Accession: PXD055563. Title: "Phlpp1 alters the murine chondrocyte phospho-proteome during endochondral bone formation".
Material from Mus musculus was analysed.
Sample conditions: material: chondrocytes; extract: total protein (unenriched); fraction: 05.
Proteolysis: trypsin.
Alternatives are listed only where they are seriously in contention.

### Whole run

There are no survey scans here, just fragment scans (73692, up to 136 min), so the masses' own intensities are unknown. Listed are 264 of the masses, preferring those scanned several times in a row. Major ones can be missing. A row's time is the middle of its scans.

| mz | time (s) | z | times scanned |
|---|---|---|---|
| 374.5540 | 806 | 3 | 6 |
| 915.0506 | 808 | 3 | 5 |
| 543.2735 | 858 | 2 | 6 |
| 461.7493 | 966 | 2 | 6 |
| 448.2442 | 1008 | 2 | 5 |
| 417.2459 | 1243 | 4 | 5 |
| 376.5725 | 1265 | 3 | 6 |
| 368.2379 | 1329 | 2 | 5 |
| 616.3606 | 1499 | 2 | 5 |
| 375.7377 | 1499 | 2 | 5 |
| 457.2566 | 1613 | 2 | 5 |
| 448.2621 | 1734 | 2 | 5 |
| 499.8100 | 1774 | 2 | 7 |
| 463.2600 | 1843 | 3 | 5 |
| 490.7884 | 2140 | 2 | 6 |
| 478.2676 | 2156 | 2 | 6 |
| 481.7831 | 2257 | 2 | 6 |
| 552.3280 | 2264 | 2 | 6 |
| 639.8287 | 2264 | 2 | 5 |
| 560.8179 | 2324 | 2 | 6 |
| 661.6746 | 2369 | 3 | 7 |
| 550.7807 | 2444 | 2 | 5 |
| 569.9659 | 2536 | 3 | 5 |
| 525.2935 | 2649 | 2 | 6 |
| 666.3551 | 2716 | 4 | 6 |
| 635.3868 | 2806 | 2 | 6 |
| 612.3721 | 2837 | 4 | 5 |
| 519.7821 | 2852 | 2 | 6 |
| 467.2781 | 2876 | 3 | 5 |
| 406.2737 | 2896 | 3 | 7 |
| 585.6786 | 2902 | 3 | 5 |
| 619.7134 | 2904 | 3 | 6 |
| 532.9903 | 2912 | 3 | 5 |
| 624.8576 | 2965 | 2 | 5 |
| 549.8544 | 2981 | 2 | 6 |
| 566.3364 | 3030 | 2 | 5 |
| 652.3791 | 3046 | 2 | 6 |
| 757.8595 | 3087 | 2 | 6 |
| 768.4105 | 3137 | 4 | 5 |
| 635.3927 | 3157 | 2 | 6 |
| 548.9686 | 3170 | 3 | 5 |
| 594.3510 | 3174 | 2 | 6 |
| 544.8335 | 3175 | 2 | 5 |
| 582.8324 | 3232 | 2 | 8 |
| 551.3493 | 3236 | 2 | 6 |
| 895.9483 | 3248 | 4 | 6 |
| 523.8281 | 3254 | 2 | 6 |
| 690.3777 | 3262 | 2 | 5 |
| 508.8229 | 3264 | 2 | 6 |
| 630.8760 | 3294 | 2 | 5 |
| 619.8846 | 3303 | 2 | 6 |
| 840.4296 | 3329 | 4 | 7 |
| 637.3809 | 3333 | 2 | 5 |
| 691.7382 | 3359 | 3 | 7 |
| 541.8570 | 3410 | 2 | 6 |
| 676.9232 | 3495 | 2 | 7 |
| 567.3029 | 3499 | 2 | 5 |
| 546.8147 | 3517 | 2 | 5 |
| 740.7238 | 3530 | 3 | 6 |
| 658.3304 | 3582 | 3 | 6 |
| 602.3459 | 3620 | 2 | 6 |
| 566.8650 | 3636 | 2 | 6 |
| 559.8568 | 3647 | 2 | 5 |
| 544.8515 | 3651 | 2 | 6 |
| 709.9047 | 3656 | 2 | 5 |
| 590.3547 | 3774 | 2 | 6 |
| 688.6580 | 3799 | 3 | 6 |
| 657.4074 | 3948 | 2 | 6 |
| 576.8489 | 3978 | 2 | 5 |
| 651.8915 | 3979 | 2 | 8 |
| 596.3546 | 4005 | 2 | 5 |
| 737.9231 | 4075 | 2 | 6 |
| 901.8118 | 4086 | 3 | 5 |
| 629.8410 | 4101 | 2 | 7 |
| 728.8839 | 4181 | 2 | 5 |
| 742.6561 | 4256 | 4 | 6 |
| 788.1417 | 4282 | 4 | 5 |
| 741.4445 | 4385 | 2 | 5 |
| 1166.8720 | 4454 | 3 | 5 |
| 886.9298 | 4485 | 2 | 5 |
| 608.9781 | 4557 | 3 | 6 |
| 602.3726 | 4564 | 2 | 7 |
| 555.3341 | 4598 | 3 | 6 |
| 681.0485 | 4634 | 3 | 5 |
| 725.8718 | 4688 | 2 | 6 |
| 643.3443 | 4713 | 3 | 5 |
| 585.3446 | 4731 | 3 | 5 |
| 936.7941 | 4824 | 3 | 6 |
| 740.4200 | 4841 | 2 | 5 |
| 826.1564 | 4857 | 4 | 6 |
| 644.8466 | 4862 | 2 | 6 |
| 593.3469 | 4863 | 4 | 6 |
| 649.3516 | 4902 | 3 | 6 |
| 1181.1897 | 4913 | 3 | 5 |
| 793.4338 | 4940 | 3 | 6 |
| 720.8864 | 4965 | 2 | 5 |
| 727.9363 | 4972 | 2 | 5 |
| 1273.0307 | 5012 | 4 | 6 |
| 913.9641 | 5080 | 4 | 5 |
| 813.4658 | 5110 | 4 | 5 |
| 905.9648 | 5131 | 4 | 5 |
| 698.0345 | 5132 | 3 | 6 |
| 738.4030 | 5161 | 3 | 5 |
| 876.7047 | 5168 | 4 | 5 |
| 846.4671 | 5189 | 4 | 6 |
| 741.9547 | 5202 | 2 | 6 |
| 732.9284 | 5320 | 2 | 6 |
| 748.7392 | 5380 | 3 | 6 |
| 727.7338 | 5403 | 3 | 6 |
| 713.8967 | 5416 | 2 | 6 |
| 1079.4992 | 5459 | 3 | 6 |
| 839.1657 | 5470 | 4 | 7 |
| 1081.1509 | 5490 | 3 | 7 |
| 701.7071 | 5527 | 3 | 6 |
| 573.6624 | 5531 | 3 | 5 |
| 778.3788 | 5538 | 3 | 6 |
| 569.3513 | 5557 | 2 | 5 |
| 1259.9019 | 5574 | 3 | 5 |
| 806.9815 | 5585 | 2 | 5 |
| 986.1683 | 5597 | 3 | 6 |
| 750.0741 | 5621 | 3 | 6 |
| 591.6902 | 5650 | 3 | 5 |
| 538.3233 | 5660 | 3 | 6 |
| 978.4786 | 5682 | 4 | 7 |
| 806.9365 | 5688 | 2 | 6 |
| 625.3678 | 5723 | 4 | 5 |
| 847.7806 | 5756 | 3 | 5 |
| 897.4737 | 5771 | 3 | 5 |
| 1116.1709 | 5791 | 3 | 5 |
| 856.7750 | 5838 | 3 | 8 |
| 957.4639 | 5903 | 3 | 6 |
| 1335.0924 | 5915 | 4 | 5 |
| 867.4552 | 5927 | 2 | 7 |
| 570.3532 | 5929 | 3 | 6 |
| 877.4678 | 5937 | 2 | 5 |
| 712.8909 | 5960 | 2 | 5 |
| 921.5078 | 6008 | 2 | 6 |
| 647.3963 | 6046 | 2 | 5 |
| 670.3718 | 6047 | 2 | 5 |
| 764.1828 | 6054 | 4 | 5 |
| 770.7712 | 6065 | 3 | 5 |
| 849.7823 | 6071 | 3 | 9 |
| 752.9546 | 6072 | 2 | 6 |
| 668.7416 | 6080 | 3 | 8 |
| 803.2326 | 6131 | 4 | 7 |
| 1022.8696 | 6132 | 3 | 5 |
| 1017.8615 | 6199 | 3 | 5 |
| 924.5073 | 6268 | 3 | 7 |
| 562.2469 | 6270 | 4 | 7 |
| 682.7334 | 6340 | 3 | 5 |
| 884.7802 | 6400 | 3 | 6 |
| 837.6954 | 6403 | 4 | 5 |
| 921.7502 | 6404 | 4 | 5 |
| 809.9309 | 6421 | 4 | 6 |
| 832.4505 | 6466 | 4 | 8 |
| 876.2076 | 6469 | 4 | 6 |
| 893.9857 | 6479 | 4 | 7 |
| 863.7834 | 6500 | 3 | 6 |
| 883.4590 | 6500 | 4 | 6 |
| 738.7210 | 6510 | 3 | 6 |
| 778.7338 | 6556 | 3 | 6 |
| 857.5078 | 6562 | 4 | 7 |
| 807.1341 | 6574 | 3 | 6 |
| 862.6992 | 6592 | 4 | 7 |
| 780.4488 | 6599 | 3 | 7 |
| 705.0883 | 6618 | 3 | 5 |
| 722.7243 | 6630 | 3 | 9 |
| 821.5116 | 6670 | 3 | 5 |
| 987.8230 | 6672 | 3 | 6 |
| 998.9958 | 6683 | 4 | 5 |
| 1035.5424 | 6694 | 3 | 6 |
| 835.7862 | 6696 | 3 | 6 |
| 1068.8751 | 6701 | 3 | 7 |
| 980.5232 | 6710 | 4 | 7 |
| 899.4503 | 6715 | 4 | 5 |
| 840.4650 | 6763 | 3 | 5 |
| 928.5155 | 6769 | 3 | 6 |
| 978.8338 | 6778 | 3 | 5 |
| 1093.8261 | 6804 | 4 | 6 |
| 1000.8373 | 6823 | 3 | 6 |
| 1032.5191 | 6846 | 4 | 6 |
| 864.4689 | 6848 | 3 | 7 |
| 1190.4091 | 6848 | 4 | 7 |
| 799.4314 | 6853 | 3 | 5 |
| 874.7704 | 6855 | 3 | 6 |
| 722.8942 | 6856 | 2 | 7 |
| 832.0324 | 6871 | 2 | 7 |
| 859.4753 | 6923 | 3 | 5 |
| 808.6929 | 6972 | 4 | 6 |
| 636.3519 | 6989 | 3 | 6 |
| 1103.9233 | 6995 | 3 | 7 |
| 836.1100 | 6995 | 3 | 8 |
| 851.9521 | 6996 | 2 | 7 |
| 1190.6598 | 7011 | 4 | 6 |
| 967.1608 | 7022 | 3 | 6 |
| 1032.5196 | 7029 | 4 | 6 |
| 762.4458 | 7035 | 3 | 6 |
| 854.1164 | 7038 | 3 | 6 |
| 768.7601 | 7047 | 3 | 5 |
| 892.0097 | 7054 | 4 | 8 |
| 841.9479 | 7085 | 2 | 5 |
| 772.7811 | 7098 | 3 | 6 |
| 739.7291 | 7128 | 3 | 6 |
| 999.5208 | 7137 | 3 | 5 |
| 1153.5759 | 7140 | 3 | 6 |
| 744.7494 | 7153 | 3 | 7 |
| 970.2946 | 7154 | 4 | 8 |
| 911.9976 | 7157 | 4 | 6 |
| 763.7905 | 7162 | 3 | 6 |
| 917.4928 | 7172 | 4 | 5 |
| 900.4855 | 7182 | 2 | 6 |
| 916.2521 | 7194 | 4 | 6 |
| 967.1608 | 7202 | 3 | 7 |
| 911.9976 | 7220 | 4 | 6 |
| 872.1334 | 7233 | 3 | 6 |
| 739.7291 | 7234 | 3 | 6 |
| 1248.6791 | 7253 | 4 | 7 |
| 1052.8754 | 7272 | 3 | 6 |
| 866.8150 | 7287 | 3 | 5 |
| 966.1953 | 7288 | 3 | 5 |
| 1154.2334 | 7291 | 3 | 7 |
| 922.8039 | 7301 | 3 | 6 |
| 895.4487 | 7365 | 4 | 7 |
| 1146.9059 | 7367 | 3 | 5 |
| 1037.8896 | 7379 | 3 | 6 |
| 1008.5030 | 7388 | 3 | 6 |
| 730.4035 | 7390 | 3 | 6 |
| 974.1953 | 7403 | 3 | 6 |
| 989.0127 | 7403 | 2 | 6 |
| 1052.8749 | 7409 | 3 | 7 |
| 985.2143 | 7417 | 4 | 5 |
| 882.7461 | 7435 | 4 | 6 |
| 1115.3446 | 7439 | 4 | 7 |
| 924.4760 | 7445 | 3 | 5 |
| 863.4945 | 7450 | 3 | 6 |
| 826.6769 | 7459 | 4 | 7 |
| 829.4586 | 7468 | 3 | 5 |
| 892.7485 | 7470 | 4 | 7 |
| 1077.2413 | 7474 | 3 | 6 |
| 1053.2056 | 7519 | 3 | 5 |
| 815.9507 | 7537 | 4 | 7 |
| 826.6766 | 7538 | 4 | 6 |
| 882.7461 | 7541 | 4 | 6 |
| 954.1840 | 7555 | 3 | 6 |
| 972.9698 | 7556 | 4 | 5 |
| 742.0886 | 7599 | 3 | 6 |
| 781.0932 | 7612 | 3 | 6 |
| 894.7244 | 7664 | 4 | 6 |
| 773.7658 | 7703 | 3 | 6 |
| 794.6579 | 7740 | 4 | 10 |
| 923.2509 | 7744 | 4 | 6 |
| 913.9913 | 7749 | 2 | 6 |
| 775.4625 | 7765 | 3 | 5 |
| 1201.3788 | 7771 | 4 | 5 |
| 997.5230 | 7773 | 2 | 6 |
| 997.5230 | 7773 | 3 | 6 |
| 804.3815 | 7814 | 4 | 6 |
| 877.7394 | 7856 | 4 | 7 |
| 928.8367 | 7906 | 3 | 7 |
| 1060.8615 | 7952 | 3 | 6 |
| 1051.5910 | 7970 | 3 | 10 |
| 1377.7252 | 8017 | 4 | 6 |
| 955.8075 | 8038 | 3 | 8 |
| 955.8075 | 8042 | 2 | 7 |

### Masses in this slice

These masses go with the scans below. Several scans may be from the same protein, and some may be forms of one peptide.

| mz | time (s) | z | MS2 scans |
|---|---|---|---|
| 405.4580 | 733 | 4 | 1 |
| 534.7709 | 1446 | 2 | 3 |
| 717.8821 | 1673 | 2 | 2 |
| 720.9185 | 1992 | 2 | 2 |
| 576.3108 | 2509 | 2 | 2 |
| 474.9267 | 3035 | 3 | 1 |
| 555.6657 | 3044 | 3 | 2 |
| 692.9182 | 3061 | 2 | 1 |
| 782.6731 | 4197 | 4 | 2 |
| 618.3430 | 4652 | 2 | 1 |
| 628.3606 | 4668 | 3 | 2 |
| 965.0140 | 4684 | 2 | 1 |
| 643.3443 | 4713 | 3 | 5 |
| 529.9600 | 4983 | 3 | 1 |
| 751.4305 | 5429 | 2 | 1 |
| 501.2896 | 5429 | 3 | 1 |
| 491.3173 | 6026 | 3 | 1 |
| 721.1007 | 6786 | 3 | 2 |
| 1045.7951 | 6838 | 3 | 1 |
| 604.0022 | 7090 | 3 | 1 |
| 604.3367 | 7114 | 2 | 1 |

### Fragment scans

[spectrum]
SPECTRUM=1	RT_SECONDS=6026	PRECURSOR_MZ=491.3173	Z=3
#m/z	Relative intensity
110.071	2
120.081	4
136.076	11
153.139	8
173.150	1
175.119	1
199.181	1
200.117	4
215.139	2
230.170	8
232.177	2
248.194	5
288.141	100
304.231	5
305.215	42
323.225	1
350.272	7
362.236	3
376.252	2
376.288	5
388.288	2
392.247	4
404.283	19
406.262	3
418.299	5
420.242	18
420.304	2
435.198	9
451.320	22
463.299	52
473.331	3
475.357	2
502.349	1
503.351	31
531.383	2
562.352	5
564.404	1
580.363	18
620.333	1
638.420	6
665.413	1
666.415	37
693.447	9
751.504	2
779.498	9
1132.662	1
Possible identities:
* [+304.2071]-VVYILEK[+304.2071]	99%
Source protein: DIS3-like exonuclease 2 (Dis3l2, Q8CI75)
Ion assignments:
mz,ion
305.22,cleaved tag
666.42,b(3)
503.35,b(2)
451.32,y(1)
404.28,b(1)
580.36,y(2)
136.08,imm. Y
779.50,b(4)
693.45,y(3)
638.42,a(3)
562.35,y(2)-H2O
376.29,a(1)
751.50,a(4)
475.36,a(2)

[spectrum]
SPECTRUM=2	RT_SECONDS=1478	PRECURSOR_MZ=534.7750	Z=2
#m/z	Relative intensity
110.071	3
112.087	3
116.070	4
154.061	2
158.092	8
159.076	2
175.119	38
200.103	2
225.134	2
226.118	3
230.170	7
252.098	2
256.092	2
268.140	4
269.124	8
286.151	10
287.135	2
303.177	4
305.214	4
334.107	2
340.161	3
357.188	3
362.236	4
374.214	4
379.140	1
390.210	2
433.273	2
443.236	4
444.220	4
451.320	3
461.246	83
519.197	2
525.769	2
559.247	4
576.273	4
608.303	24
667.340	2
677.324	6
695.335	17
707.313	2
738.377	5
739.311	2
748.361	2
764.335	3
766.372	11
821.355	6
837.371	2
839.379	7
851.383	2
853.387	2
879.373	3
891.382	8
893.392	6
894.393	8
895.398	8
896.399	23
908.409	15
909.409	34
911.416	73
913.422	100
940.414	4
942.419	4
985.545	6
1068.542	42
Possible identities:
* [+304.2071]-GMDSAQR	99%
Source protein: Chondroitin sulfate synthase 1 (Chsy1, Q6ZQ11)
Ion assignments:
mz,ion
461.25,y(4)
1068.54,precursor
175.12,y(1)
608.30,b(3)
695.34,b(4)
766.37,b(5)
286.15,y(2)-NH3
269.12,int. SAQ-H2O
158.09,y(1)-NH3
677.32,b(4)-H2O
738.38,a(5)
362.24,b(1)
374.21,y(3)
303.18,y(2)
559.25,y(5)-NH3
443.24,y(4)-H2O
444.22,y(4)-NH3
305.21,cleaved tag
576.27,y(5)
112.09,imm. R-NH3
357.19,y(3)-NH3
667.34,a(4)
748.36,b(5)-H2O
707.31,y(6)
287.14,int. SAQ
525.77,precursor-H2O^2+
334.11,int. MDS

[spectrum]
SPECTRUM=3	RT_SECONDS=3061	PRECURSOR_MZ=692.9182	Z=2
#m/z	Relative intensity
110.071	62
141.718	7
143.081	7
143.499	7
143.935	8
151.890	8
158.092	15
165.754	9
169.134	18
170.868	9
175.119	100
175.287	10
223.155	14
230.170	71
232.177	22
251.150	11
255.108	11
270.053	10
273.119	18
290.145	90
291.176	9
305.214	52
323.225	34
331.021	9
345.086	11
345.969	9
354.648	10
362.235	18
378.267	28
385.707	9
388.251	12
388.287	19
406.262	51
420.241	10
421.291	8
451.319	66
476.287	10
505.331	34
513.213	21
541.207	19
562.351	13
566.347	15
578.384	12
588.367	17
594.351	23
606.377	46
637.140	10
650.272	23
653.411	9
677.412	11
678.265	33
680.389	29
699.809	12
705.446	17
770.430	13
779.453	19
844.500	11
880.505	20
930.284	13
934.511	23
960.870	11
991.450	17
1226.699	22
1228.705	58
Possible identities:
* [+304.2071]-TVTVNDK[+304.2071]	99%
Source protein: Unconventional myosin-IXb (Myo9b, Q9QY06)
Ion assignments:
mz,ion
451.32,y(1)
305.21,cleaved tag
406.26,b(1)
606.38,b(3)
505.33,b(2)
680.39,y(3)
378.27,a(1)
934.51,b(6)
880.51,y(5)
779.45,y(4)
705.45,b(4)
588.37,b(3)-H2O
566.35,y(2)
578.38,a(3)

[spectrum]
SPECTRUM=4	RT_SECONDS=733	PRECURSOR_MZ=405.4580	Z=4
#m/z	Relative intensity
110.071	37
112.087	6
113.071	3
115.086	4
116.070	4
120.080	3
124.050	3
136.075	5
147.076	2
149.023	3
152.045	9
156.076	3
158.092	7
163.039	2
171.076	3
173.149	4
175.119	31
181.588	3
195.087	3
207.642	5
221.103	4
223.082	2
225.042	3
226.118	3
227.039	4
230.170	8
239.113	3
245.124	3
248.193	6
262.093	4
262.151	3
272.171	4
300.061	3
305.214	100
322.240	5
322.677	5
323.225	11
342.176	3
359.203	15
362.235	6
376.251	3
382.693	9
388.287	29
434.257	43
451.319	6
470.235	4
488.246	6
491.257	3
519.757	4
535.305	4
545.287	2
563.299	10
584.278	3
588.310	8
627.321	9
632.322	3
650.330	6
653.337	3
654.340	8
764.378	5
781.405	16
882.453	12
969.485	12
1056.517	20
Possible identities:
* [+304.2071]-EESSTHREPSR	99%
Source protein: Unconventional myosin-IXb (Myo9b, Q9QY06)
Ion assignments:
mz,ion
305.21,cleaved tag
434.26,b(1)
110.07,imm. H
175.12,y(1)
1056.52,y(9)
781.41,y(6)
359.20,y(3)
882.45,y(7)
969.49,y(8)
563.30,b(2)
382.69,y(6)-NH3^2+
627.32,y(5)-NH3
158.09,y(1)-NH3
488.25,y(4)
650.33,b(3)
112.09,imm. R-NH3
322.68,y(5)^2+
764.38,y(6)-NH3
470.24,y(4)-H2O
221.10,int. TH-H2O
535.31,a(2)
519.76,y(9)-H2O^2+
262.15,y(2)
584.28,y(10)-H2O^2+
239.11,int. TH
245.12,y(2)-NH3
342.18,y(3)-NH3
632.32,b(3)-H2O
545.29,b(2)-H2O

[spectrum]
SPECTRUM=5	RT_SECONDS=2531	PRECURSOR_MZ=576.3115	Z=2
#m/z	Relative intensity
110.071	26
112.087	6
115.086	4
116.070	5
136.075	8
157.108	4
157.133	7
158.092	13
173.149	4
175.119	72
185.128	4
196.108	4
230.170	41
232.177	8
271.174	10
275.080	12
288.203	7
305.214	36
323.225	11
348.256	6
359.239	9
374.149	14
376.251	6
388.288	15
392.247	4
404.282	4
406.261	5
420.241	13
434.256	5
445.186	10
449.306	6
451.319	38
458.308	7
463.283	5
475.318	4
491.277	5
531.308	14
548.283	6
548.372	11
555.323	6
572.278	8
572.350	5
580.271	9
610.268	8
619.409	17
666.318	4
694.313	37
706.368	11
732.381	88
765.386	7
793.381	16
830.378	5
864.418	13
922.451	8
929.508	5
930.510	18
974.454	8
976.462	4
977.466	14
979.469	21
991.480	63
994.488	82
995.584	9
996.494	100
Possible identities:
* [+304.2071]-DC[+57.0215]NVAIR	99%
Source protein: WASH complex subunit 5 (Washc5, Q8C2E7)
Ion assignments:
mz,ion
732.38,y(6)
175.12,y(1)
694.31,b(3)
305.21,cleaved tag
793.38,b(4)
374.15,int. C[+57.0215]NV
420.24,b(1)
158.09,y(1)-NH3
864.42,b(5)
271.17,y(2)-NH3
445.19,int. C[+57.0215]NVA
359.24,y(3)
580.27,b(2)
765.39,a(4)
458.31,y(4)
288.20,y(2)
555.32,y(5)-NH3
112.09,imm. R-NH3
572.35,y(5)
392.25,a(1)
157.11,y(1)-H2O
666.32,a(3)

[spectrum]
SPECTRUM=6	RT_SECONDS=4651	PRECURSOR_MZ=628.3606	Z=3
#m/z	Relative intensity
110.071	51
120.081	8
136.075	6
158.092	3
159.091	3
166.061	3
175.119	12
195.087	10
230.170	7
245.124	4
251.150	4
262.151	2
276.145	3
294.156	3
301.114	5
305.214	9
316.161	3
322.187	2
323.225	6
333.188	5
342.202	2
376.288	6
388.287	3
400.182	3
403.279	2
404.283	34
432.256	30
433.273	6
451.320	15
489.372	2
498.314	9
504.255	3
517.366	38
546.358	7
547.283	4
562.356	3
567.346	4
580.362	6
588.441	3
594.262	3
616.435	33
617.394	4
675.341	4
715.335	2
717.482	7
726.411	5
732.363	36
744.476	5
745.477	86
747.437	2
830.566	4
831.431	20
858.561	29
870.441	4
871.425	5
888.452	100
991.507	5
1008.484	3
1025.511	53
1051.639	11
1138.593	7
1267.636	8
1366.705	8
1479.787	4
Possible identities:
* [+304.2071]-VIVEIHGVGQDVASR	99%
Source protein: 1-phosphatidylinositol 4,5-bisphosphate phosphodiesterase delta-1 (Plcd1, Q8R3B1)
Ion assignments:
mz,ion
888.45,y(9)
745.48,b(4)
1025.51,y(10)
110.07,imm. H
517.37,b(2)
732.36,y(7)
404.28,b(1)
616.44,b(3)
432.26,y(4)
858.56,b(5)
831.43,y(8)
175.12,y(1)
195.09,int. HG
305.21,cleaved tag
498.31,b(6)^2+
1267.64,y(12)
1366.71,y(13)
1138.59,y(11)
717.48,a(4)
376.29,a(1)
301.11,int. GQD
333.19,y(3)
726.41,b(11)^2+
871.43,y(9)-NH3
1479.79,y(14)
547.28,y(5)
245.12,y(2)-NH3
870.44,y(9)-H2O
251.15,int. IH
830.57,a(5)
675.34,y(6)
158.09,y(1)-NH3
294.16,int. HGV
504.26,y(10)-H2O^2+
588.44,a(3)
316.16,y(3)-NH3
1008.48,y(10)-NH3
400.18,int. VGQD
489.37,a(2)
342.20,int. IVE
262.15,y(2)
715.34,y(7)-NH3

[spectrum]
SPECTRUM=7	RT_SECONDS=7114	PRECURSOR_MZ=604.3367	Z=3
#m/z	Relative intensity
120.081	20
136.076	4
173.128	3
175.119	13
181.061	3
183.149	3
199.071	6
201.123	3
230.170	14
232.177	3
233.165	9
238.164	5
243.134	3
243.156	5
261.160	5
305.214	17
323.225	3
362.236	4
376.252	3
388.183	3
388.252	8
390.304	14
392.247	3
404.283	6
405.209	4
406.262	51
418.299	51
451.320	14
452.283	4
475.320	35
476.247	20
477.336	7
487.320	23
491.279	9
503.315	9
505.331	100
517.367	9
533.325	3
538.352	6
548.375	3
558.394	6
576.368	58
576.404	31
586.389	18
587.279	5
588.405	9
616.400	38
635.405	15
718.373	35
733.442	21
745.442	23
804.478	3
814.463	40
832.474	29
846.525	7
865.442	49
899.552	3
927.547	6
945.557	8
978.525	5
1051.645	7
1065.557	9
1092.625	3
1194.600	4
Possible identities:
* [+304.2071]-TPIESLFIEATER as its M+1 isotope	99%
Source protein: Unconventional myosin-IXb (Myo9b, Q9QY06)
Ion assignments:
mz,ion
406.26,b(1)
865.44,y(7)
814.46,b(5)-H2O
616.40,b(3)
718.37,y(6)
475.32,a(2)
832.47,b(5)
745.44,b(4)
476.25,y(4)
120.08,imm. F
305.21,cleaved tag
175.12,y(1)
1065.56,y(9)
588.41,a(3)
503.32,b(2)
233.17,int. LF-CO
945.56,b(6)
927.55,b(6)-H2O
978.53,y(8)
587.28,y(5)-H2O
261.16,int. LF
405.21,y(3)
1194.60,y(10)
173.13,int. SL-CO
243.13,int. IE
388.18,y(3)-NH3
1092.63,b(7)
201.12,int. SL
804.48,a(5)

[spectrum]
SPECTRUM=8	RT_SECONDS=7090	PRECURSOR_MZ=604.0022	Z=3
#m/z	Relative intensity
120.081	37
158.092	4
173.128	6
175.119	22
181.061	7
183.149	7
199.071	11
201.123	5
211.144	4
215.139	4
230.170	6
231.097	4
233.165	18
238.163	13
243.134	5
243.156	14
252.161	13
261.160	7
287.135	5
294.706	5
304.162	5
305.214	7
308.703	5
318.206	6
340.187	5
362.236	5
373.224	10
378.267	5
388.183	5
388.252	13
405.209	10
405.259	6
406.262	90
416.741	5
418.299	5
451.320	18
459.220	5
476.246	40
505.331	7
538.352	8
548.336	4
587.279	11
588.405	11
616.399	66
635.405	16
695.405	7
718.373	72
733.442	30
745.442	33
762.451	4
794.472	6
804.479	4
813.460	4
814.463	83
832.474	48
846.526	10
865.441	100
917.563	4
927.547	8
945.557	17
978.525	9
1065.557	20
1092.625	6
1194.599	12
Possible identities:
* [+304.2071]-TPIESLFIEATER	99%
Source protein: Unconventional myosin-IXb (Myo9b, Q9QY06)
Ion assignments:
mz,ion
865.44,y(7)
406.26,b(1)
814.46,b(5)-H2O
718.37,y(6)
616.40,b(3)
832.47,b(5)
476.25,y(4)
120.08,imm. F
745.44,b(4)
175.12,y(1)
1065.56,y(9)
233.17,int. LF-CO
945.56,b(6)
1194.60,y(10)
588.41,a(3)
587.28,y(5)-H2O
405.21,y(3)
978.53,y(8)
927.55,b(6)-H2O
305.21,cleaved tag
261.16,int. LF
183.15,int. PI-CO
173.13,int. SL-CO
1092.63,b(7)
388.18,y(3)-NH3
201.12,int. SL
243.13,int. IE
340.19,int. PIE
459.22,y(4)-NH3
304.16,y(2)
378.27,a(1)
287.14,y(2)-NH3
917.56,a(6)
158.09,y(1)-NH3
231.10,int. TE
215.14,int. IE-CO
211.14,int. PI
804.48,a(5)

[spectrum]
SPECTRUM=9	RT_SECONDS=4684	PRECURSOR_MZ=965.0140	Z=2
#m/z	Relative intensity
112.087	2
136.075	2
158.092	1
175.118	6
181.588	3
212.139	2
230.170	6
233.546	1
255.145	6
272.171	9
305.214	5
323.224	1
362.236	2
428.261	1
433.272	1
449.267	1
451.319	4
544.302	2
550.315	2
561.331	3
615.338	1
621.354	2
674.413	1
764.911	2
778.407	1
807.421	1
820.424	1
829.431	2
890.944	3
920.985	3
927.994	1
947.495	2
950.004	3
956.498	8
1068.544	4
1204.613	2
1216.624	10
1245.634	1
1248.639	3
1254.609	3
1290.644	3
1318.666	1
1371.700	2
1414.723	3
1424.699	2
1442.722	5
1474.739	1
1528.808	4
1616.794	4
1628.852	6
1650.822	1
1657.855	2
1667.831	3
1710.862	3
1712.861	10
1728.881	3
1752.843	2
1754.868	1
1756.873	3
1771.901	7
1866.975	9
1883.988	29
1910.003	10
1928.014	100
Possible identities:
* [+304.2071]-GAQLWPQGSAAEGVPR as its M+1 isotope	80%
Source protein: Chondroitin sulfate synthase 1 (Chsy1, Q6ZQ11), if the peptide is right
Ion assignments:
mz,ion
272.17,y(2)
255.15,y(2)-NH3
175.12,y(1)
305.21,cleaved tag
1068.54,y(11)
1254.61,y(12)
561.33,b(3)
544.30,b(3)-NH3
362.24,b(1)
112.09,imm. R-NH3
674.41,b(4)
158.09,y(1)-NH3
428.26,y(4)
433.27,b(2)

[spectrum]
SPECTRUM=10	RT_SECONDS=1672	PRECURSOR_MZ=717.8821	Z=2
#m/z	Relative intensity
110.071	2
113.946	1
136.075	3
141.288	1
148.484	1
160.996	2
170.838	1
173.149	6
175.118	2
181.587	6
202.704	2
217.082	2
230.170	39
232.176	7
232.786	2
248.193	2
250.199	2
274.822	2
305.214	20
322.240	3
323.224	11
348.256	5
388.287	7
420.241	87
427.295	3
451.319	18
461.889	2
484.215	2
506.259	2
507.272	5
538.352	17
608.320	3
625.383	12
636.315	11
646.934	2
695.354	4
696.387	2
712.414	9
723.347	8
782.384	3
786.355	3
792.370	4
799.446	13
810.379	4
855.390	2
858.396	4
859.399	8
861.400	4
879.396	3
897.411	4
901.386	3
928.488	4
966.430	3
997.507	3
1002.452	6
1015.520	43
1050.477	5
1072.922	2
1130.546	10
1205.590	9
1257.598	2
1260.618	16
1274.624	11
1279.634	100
Possible identities:
* [+304.2071]-N[+0.9840]SESSSSK[+304.2071]	99%
Source protein: Pumilio homolog 3 (Pum3, Q8BKS9)
Ion assignments:
mz,ion
420.24,b(1)
1015.52,y(7)
305.21,cleaved tag
451.32,y(1)
538.35,y(2)
799.45,y(5)
625.38,y(3)
636.32,b(3)
712.41,y(4)
723.35,b(4)
507.27,b(2)
810.38,b(5)
695.35,a(4)
792.37,b(5)-H2O
928.49,y(6)
897.41,b(6)
782.38,a(5)
997.51,y(7)-H2O
608.32,a(3)
879.40,b(6)-H2O
966.43,b(7)-H2O
217.08,int. SE

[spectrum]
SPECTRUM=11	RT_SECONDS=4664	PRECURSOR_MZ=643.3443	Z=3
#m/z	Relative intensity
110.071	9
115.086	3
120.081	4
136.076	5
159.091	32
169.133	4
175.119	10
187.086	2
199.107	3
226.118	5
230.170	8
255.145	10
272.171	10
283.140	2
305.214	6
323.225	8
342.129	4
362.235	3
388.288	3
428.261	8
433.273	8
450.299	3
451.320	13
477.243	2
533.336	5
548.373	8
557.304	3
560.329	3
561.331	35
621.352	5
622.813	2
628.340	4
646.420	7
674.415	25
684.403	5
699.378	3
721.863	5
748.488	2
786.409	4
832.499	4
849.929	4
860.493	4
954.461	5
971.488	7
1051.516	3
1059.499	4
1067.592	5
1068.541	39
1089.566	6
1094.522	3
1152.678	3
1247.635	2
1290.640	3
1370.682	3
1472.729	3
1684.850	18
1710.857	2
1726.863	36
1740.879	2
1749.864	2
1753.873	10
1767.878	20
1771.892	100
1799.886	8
Possible identities:
* [+304.2071]-GAQLWPQGSAAEGVPR	90%
Source protein: Chondroitin sulfate synthase 1 (Chsy1, Q6ZQ11)
Ion assignments:
mz,ion
1068.54,y(11)
561.33,b(3)
159.09,imm. W
674.42,b(4)
255.15,y(2)-NH3
175.12,y(1)
272.17,y(2)
433.27,b(2)
428.26,y(4)
646.42,a(4)
971.49,y(10)
305.21,cleaved tag
954.46,y(10)-NH3
533.34,a(3)
1067.59,b(7)-H2O
786.41,y(8)
628.34,y(6)
860.49,b(5)
832.50,a(5)
1051.52,y(11)-NH3
699.38,y(7)
362.24,b(1)
557.30,y(5)
477.24,y(10)-H2O^2+
283.14,int. PQG

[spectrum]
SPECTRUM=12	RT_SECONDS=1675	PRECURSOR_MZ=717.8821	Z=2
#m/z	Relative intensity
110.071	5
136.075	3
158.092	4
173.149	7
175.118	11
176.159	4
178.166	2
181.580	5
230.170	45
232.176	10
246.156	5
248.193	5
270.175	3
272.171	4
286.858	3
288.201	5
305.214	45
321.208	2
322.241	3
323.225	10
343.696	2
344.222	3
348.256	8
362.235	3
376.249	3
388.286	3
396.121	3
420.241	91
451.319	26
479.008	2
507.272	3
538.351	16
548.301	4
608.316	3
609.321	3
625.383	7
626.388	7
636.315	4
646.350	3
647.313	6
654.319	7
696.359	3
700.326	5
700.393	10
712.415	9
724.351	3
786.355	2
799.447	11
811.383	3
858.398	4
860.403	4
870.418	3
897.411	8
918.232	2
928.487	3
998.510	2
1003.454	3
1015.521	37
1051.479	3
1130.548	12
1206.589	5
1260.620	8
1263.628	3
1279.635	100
The same precursor as scan 10 and at about the same time. The peaks in common include scan 10's b(6), y(1), y(2), y(3), y(4), y(5), y(6) and y(7).
Possible identities:
* [+304.2071]-N[+0.9840]SESSSSK[+304.2071]	99%
Source protein: Pumilio homolog 3 (Pum3, Q8BKS9)
Ion assignments:
mz,ion
420.24,b(1)
305.21,cleaved tag
1015.52,y(7)
451.32,y(1)
538.35,y(2)
799.45,y(5)
712.42,y(4)
897.41,b(6)
625.38,y(3)
636.32,b(3)
507.27,b(2)
608.32,a(3)
928.49,y(6)

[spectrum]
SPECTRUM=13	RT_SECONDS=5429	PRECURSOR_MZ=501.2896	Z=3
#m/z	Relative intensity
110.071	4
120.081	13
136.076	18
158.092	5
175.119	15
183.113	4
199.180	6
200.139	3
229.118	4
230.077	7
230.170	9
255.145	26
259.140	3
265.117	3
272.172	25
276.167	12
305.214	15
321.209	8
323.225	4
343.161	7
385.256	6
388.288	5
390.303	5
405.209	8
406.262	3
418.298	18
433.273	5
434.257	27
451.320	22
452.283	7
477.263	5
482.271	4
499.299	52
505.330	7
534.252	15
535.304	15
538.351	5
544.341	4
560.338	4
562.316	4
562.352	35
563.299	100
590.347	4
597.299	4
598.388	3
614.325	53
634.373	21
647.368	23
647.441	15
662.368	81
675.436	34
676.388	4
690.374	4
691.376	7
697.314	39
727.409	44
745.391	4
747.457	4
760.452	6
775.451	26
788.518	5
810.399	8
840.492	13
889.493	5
Possible identities:
* [+304.2071]-EEVLLDNIPR	99%
Source protein: WASH complex subunit 5 (Washc5, Q8C2E7)
Ion assignments:
mz,ion
563.30,b(2)
662.37,b(3)
614.33,y(5)
499.30,y(4)
727.41,y(6)
434.26,b(1)
255.15,y(2)-NH3
775.45,b(4)
272.17,y(2)
634.37,a(3)
305.21,cleaved tag
175.12,y(1)
535.30,a(2)
840.49,y(7)
343.16,int. LDN
230.08,int. DN
385.26,y(3)
158.09,y(1)-NH3
482.27,y(4)-NH3
597.30,y(5)-NH3
229.12,int. EV
747.46,a(4)
406.26,a(1)

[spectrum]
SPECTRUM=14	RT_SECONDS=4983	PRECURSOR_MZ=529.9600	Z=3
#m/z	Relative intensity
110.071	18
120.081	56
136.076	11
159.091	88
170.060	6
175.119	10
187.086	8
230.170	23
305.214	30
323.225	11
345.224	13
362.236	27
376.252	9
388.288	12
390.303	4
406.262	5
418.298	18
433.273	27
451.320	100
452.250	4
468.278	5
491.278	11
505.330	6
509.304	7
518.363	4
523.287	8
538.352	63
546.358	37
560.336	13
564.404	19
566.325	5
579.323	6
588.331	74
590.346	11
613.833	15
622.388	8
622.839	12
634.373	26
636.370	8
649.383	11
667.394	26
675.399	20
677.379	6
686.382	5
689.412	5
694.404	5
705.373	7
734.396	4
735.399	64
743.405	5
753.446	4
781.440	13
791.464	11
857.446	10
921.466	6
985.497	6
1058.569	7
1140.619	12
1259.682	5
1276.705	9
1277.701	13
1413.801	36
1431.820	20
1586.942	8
Possible identities:
* [+304.2071]-GPEFWESK[+304.2071]	99%
Source protein: WASH complex subunit 5 (Washc5, Q8C2E7)
Ion assignments:
mz,ion
451.32,y(1)
159.09,imm. W
588.33,b(3)
735.40,b(4)
538.35,y(2)
120.08,imm. F
305.21,cleaved tag
362.24,b(1)
667.39,y(3)
560.34,a(3)
649.38,y(3)-H2O

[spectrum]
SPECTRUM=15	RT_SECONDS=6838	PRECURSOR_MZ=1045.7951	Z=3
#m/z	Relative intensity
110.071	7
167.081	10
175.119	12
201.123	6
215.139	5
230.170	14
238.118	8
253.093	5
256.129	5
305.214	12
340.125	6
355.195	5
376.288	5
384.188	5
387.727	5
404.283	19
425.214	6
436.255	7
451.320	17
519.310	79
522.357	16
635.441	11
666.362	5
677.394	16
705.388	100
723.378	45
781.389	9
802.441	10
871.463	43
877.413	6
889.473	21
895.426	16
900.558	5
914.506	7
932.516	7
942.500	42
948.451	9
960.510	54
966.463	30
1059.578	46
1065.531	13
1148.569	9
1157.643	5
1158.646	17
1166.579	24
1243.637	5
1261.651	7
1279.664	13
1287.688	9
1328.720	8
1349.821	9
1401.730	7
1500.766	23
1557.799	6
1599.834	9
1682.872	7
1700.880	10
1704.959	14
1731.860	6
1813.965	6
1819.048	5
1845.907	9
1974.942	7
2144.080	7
Possible identities: not identified

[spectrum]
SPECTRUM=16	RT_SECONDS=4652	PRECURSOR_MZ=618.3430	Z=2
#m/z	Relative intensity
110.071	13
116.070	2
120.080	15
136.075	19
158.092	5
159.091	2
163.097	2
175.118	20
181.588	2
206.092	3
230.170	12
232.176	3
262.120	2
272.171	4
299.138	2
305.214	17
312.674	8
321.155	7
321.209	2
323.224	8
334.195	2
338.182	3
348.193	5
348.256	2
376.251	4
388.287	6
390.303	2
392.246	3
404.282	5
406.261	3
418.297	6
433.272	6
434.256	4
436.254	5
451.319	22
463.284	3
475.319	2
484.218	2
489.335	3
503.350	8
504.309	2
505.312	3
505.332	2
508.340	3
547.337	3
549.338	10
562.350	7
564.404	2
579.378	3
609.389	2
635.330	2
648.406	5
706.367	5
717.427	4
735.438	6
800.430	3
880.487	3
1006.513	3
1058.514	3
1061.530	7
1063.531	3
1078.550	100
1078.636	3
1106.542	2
Possible identities:
* [+304.2071]-MLVSYYR	99%
Source protein: WASH complex subunit 5 (Washc5, Q8C2E7)
Ion assignments:
mz,ion
175.12,y(1)
136.08,imm. Y
305.21,cleaved tag
549.34,b(2)
321.16,y(2)-NH3
735.44,b(4)
436.25,b(1)
648.41,b(3)
158.09,y(1)-NH3
717.43,b(4)-H2O
880.49,b(5)-H2O
800.43,y(6)
338.18,y(2)
484.22,y(3)-NH3

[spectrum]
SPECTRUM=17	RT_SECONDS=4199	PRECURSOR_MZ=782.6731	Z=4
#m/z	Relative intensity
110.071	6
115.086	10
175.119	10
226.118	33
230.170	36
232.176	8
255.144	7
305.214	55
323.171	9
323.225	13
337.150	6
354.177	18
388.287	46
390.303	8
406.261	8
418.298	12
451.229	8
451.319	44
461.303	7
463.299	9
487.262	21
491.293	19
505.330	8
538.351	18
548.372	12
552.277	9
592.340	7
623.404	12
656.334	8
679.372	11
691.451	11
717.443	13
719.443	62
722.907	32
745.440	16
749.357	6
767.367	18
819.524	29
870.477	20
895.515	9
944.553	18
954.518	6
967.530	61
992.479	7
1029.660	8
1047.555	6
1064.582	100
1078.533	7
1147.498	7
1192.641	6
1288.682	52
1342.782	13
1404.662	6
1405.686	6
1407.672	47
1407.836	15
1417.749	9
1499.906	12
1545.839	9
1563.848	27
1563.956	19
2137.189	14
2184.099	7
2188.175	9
Possible identities:
* [+42.0106]-MLK[+304.2071]PQPPQQTSQPQQPPPTQQAVAR	90%
Source protein: Ataxin-2-like protein (Atxn2l, Q7TQH0)
Ion assignments:
mz,ion
1064.58,y(10)
719.44,b(3)
967.53,y(9)
305.21,cleaved tag
870.48,y(8)
944.55,b(5)
354.18,int. PQQ
691.45,a(3)
175.12,y(1)
1417.75,y(13)
552.28,int. PPQQT
323.17,int. PQP
451.23,int. QPPQ
2184.10,y(20)
1192.64,y(11)
1047.56,y(10)-NH3

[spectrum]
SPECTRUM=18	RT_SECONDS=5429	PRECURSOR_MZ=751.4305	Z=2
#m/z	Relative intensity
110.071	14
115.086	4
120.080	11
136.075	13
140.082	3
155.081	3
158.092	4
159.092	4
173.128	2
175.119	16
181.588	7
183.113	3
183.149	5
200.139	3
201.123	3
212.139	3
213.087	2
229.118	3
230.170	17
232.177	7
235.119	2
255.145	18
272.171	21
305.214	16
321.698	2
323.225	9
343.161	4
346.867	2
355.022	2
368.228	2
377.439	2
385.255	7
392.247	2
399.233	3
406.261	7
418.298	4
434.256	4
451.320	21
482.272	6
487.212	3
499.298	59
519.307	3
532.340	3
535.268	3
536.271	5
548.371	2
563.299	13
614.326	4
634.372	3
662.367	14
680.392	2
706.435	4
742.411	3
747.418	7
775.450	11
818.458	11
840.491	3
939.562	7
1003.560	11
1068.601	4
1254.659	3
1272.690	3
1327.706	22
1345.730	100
The same neutral mass as scan 13, in a different charge state and at about the same time. Shared peaks include that scan's b(3), b(4), y(1), y(2), y(3), y(4), y(5) and y(7).
Possible identities:
* [+304.2071]-EEVLLDNIPR	99%
Source protein: WASH complex subunit 5 (Washc5, Q8C2E7)
Ion assignments:
mz,ion
499.30,y(4)
272.17,y(2)
255.15,y(2)-NH3
175.12,y(1)
305.21,cleaved tag
662.37,b(3)
563.30,b(2)
775.45,b(4)
1003.56,b(6)
939.56,y(8)
385.26,y(3)
406.26,a(1)
482.27,y(4)-NH3
1068.60,y(9)
434.26,b(1)
158.09,y(1)-NH3
614.33,y(5)
343.16,int. LDN
634.37,a(3)
840.49,y(7)
368.23,y(3)-NH3

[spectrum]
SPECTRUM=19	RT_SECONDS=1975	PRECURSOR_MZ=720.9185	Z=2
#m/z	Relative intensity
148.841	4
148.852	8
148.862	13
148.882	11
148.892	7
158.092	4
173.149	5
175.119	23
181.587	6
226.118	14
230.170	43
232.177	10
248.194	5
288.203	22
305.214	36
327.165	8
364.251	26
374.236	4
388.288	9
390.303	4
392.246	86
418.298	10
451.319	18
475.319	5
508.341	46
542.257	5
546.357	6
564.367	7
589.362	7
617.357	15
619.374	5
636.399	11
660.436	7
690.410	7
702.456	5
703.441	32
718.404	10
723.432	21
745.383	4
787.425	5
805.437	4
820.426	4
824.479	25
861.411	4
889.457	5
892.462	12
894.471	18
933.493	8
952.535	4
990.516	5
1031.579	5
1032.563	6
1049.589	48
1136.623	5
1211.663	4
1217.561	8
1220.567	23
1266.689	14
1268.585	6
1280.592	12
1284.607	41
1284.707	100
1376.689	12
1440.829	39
Possible identities:
* [+304.2071]-SPQTSQGK[+304.2071]	99%
Source protein: Pumilio homolog 3 (Pum3, Q8BKS9)
Ion assignments:
mz,ion
392.25,b(1)
1049.59,y(7)
508.34,y(2)
1440.83,precursor
305.21,cleaved tag
364.25,a(1)
824.48,y(5)
723.43,y(4)
451.32,y(1)
617.36,b(3)
636.40,y(3)
718.40,b(4)
327.17,int. PQT
933.49,b(6)
589.36,a(3)
690.41,a(4)
1032.56,y(7)-NH3
1031.58,y(7)-H2O
619.37,y(3)-NH3
542.26,int. PQTSQ
990.52,b(7)
787.43,b(5)-H2O
805.44,b(5)
952.54,y(6)

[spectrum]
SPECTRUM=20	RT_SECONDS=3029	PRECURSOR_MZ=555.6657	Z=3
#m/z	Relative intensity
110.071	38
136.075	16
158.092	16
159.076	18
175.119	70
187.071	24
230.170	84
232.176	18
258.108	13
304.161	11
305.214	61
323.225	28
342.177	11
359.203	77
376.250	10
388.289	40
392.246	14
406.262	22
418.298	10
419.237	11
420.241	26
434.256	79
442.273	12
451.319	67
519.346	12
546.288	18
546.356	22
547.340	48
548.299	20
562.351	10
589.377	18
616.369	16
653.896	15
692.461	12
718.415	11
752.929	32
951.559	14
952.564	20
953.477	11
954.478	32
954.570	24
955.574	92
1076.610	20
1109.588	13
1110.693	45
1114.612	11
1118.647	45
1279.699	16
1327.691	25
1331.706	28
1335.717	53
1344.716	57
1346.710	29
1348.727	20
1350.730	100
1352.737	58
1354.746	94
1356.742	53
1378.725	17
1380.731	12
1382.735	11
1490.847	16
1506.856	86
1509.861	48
Possible identities:
* [+304.2071]-ELPTK[+304.2071]EPSR	99%
Source protein: Ataxin-2-like protein (Atxn2l, Q7TQH0)
Ion assignments:
mz,ion
434.26,b(1)
359.20,y(3)
175.12,y(1)
305.21,cleaved tag
547.34,b(2)
1118.65,y(7)
406.26,a(1)
589.38,b(5)^2+
616.37,y(8)^2+
158.09,y(1)-NH3
653.90,b(6)^2+
519.35,a(2)
342.18,y(3)-NH3

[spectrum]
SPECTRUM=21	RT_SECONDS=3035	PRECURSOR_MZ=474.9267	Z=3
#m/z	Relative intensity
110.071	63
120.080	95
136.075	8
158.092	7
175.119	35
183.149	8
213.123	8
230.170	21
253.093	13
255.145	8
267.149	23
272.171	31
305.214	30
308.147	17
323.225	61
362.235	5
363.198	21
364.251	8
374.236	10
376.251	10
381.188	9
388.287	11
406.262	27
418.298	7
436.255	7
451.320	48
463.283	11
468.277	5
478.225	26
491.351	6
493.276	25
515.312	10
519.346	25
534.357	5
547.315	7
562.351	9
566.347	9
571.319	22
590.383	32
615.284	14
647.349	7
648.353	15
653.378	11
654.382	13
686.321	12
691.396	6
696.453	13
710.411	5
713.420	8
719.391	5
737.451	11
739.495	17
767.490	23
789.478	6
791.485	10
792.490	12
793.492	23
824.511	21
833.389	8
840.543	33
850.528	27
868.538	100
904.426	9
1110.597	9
Possible identities:
* [+304.2071]-TIAFAHDSTR	99%
Source protein: Pumilio homolog 3 (Pum3, Q8BKS9)
Ion assignments:
mz,ion
120.08,imm. F
110.07,imm. H
175.12,y(1)
590.38,b(3)
305.21,cleaved tag
406.26,b(1)
478.23,y(4)
519.35,b(2)
363.20,y(3)
308.15,y(5)^2+
615.28,y(5)
686.32,y(6)
737.45,b(4)
904.43,y(8)
833.39,y(7)
158.09,y(1)-NH3
491.35,a(2)

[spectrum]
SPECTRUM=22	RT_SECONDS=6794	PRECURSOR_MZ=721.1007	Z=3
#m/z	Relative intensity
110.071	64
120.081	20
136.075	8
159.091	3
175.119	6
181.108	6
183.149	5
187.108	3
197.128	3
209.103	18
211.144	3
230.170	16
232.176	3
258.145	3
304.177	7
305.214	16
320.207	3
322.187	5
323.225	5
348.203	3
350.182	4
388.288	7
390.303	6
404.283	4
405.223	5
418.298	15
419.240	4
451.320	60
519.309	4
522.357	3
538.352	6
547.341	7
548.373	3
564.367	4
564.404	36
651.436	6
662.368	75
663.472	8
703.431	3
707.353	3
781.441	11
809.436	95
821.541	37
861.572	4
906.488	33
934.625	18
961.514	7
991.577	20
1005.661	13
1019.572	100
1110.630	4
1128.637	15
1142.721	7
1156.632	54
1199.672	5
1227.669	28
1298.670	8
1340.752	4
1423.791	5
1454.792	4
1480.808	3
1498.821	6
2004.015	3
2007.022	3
Possible identities:
* [+304.2071]-LEDFPIHAITGVLK[+304.2071]	99%
Source protein: Unconventional myosin-IXb (Myo9b, Q9QY06)
Ion assignments:
mz,ion
1019.57,b(6)
809.44,b(4)
662.37,b(3)
110.07,imm. H
451.32,y(1)
1156.63,b(7)
821.54,y(5)
564.40,y(2)
906.49,b(5)
1227.67,b(8)
991.58,a(6)
120.08,imm. F
934.63,y(6)
209.10,int. HA
305.21,cleaved tag
418.30,b(1)
1128.64,a(7)
1005.66,y(7)
781.44,a(4)
663.47,y(3)
547.34,b(2)
1142.72,y(8)
181.11,int. HA-CO
1498.82,b(11)
390.30,a(1)
183.15,int. PI-CO
1423.79,b(10)-H2O
1199.67,a(8)
322.19,int. IHA
419.24,int. PIHA
1340.75,b(9)
211.14,int. PI
348.20,int. PIH
1480.81,b(11)-H2O
258.15,int. TGV

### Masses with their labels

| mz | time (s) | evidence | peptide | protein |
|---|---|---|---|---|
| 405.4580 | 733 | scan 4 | [+304.2071]-EESSTHREPSR | Myo9b |
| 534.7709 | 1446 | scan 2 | [+304.2071]-GMDSAQR | Chsy1 |
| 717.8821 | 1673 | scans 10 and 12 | [+304.2071]-N[+0.9840]SESSSSK[+304.2071] | Pum3 |
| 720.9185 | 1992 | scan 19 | [+304.2071]-SPQTSQGK[+304.2071] | Pum3 |
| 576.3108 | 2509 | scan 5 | [+304.2071]-DC[+57.0215]NVAIR | Washc5 |
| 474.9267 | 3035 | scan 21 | [+304.2071]-TIAFAHDSTR | Pum3 |
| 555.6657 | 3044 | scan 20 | [+304.2071]-ELPTK[+304.2071]EPSR | Atxn2l |
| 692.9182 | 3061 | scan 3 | [+304.2071]-TVTVNDK[+304.2071] | Myo9b |
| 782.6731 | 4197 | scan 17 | [+42.0106]-MLK[+304.2071]PQPPQQTSQPQQPPPTQQAVAR | Atxn2l |
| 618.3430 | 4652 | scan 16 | [+304.2071]-MLVSYYR | Washc5 |
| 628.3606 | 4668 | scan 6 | [+304.2071]-VIVEIHGVGQDVASR | Plcd1 |
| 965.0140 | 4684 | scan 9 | [+304.2071]-GAQLWPQGSAAEGVPR as its M+1 isotope (uncertain) | Chsy1, if the peptide is right |
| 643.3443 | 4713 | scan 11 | [+304.2071]-GAQLWPQGSAAEGVPR | Chsy1 |
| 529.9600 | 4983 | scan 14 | [+304.2071]-GPEFWESK[+304.2071] | Washc5 |
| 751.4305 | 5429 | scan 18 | [+304.2071]-EEVLLDNIPR | Washc5 |
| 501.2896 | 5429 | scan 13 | [+304.2071]-EEVLLDNIPR | Washc5 |
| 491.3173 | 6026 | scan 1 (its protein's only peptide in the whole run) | [+304.2071]-VVYILEK[+304.2071] | Dis3l2 (rests on one peptide) |
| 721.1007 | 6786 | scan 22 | [+304.2071]-LEDFPIHAITGVLK[+304.2071] | Myo9b |
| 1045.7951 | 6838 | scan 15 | unknown | - |
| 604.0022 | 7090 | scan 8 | [+304.2071]-TPIESLFIEATER | Myo9b |
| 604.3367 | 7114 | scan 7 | [+304.2071]-TPIESLFIEATER as its M+1 isotope | Myo9b |

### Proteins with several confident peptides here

- Scans 2 and 11: 2 peptides of Chondroitin sulfate synthase 1 (Chsy1, Q6ZQ11). These scans cover residues 66-81 and 395-401 of its 800 residues. Scan 9 may belong here too.
- Scans 3, 4, 7, 8 and 22: 4 peptides of Unconventional myosin-IXb (Myo9b, Q9QY06). These scans cover residues 458-464, 1162-1172, 1489-1501 and 1717-1730 of its 2114 residues.
- Scans 5, 13, 14, 16 and 18: 4 peptides of WASH complex subunit 5 (Washc5, Q8C2E7). These scans cover residues 63-70, 165-171, 352-361 and 368-374 of its 1159 residues.
- Scans 10, 12, 19 and 21: 3 peptides of Pumilio homolog 3 (Pum3, Q8BKS9). These scans cover residues 13-20, 26-33 and 171-180 of its 647 residues.
- Scans 17 and 20: 2 peptides of Ataxin-2-like protein (Atxn2l, Q7TQH0). These scans cover residues 1-25 and 511-519 of its 1049 residues.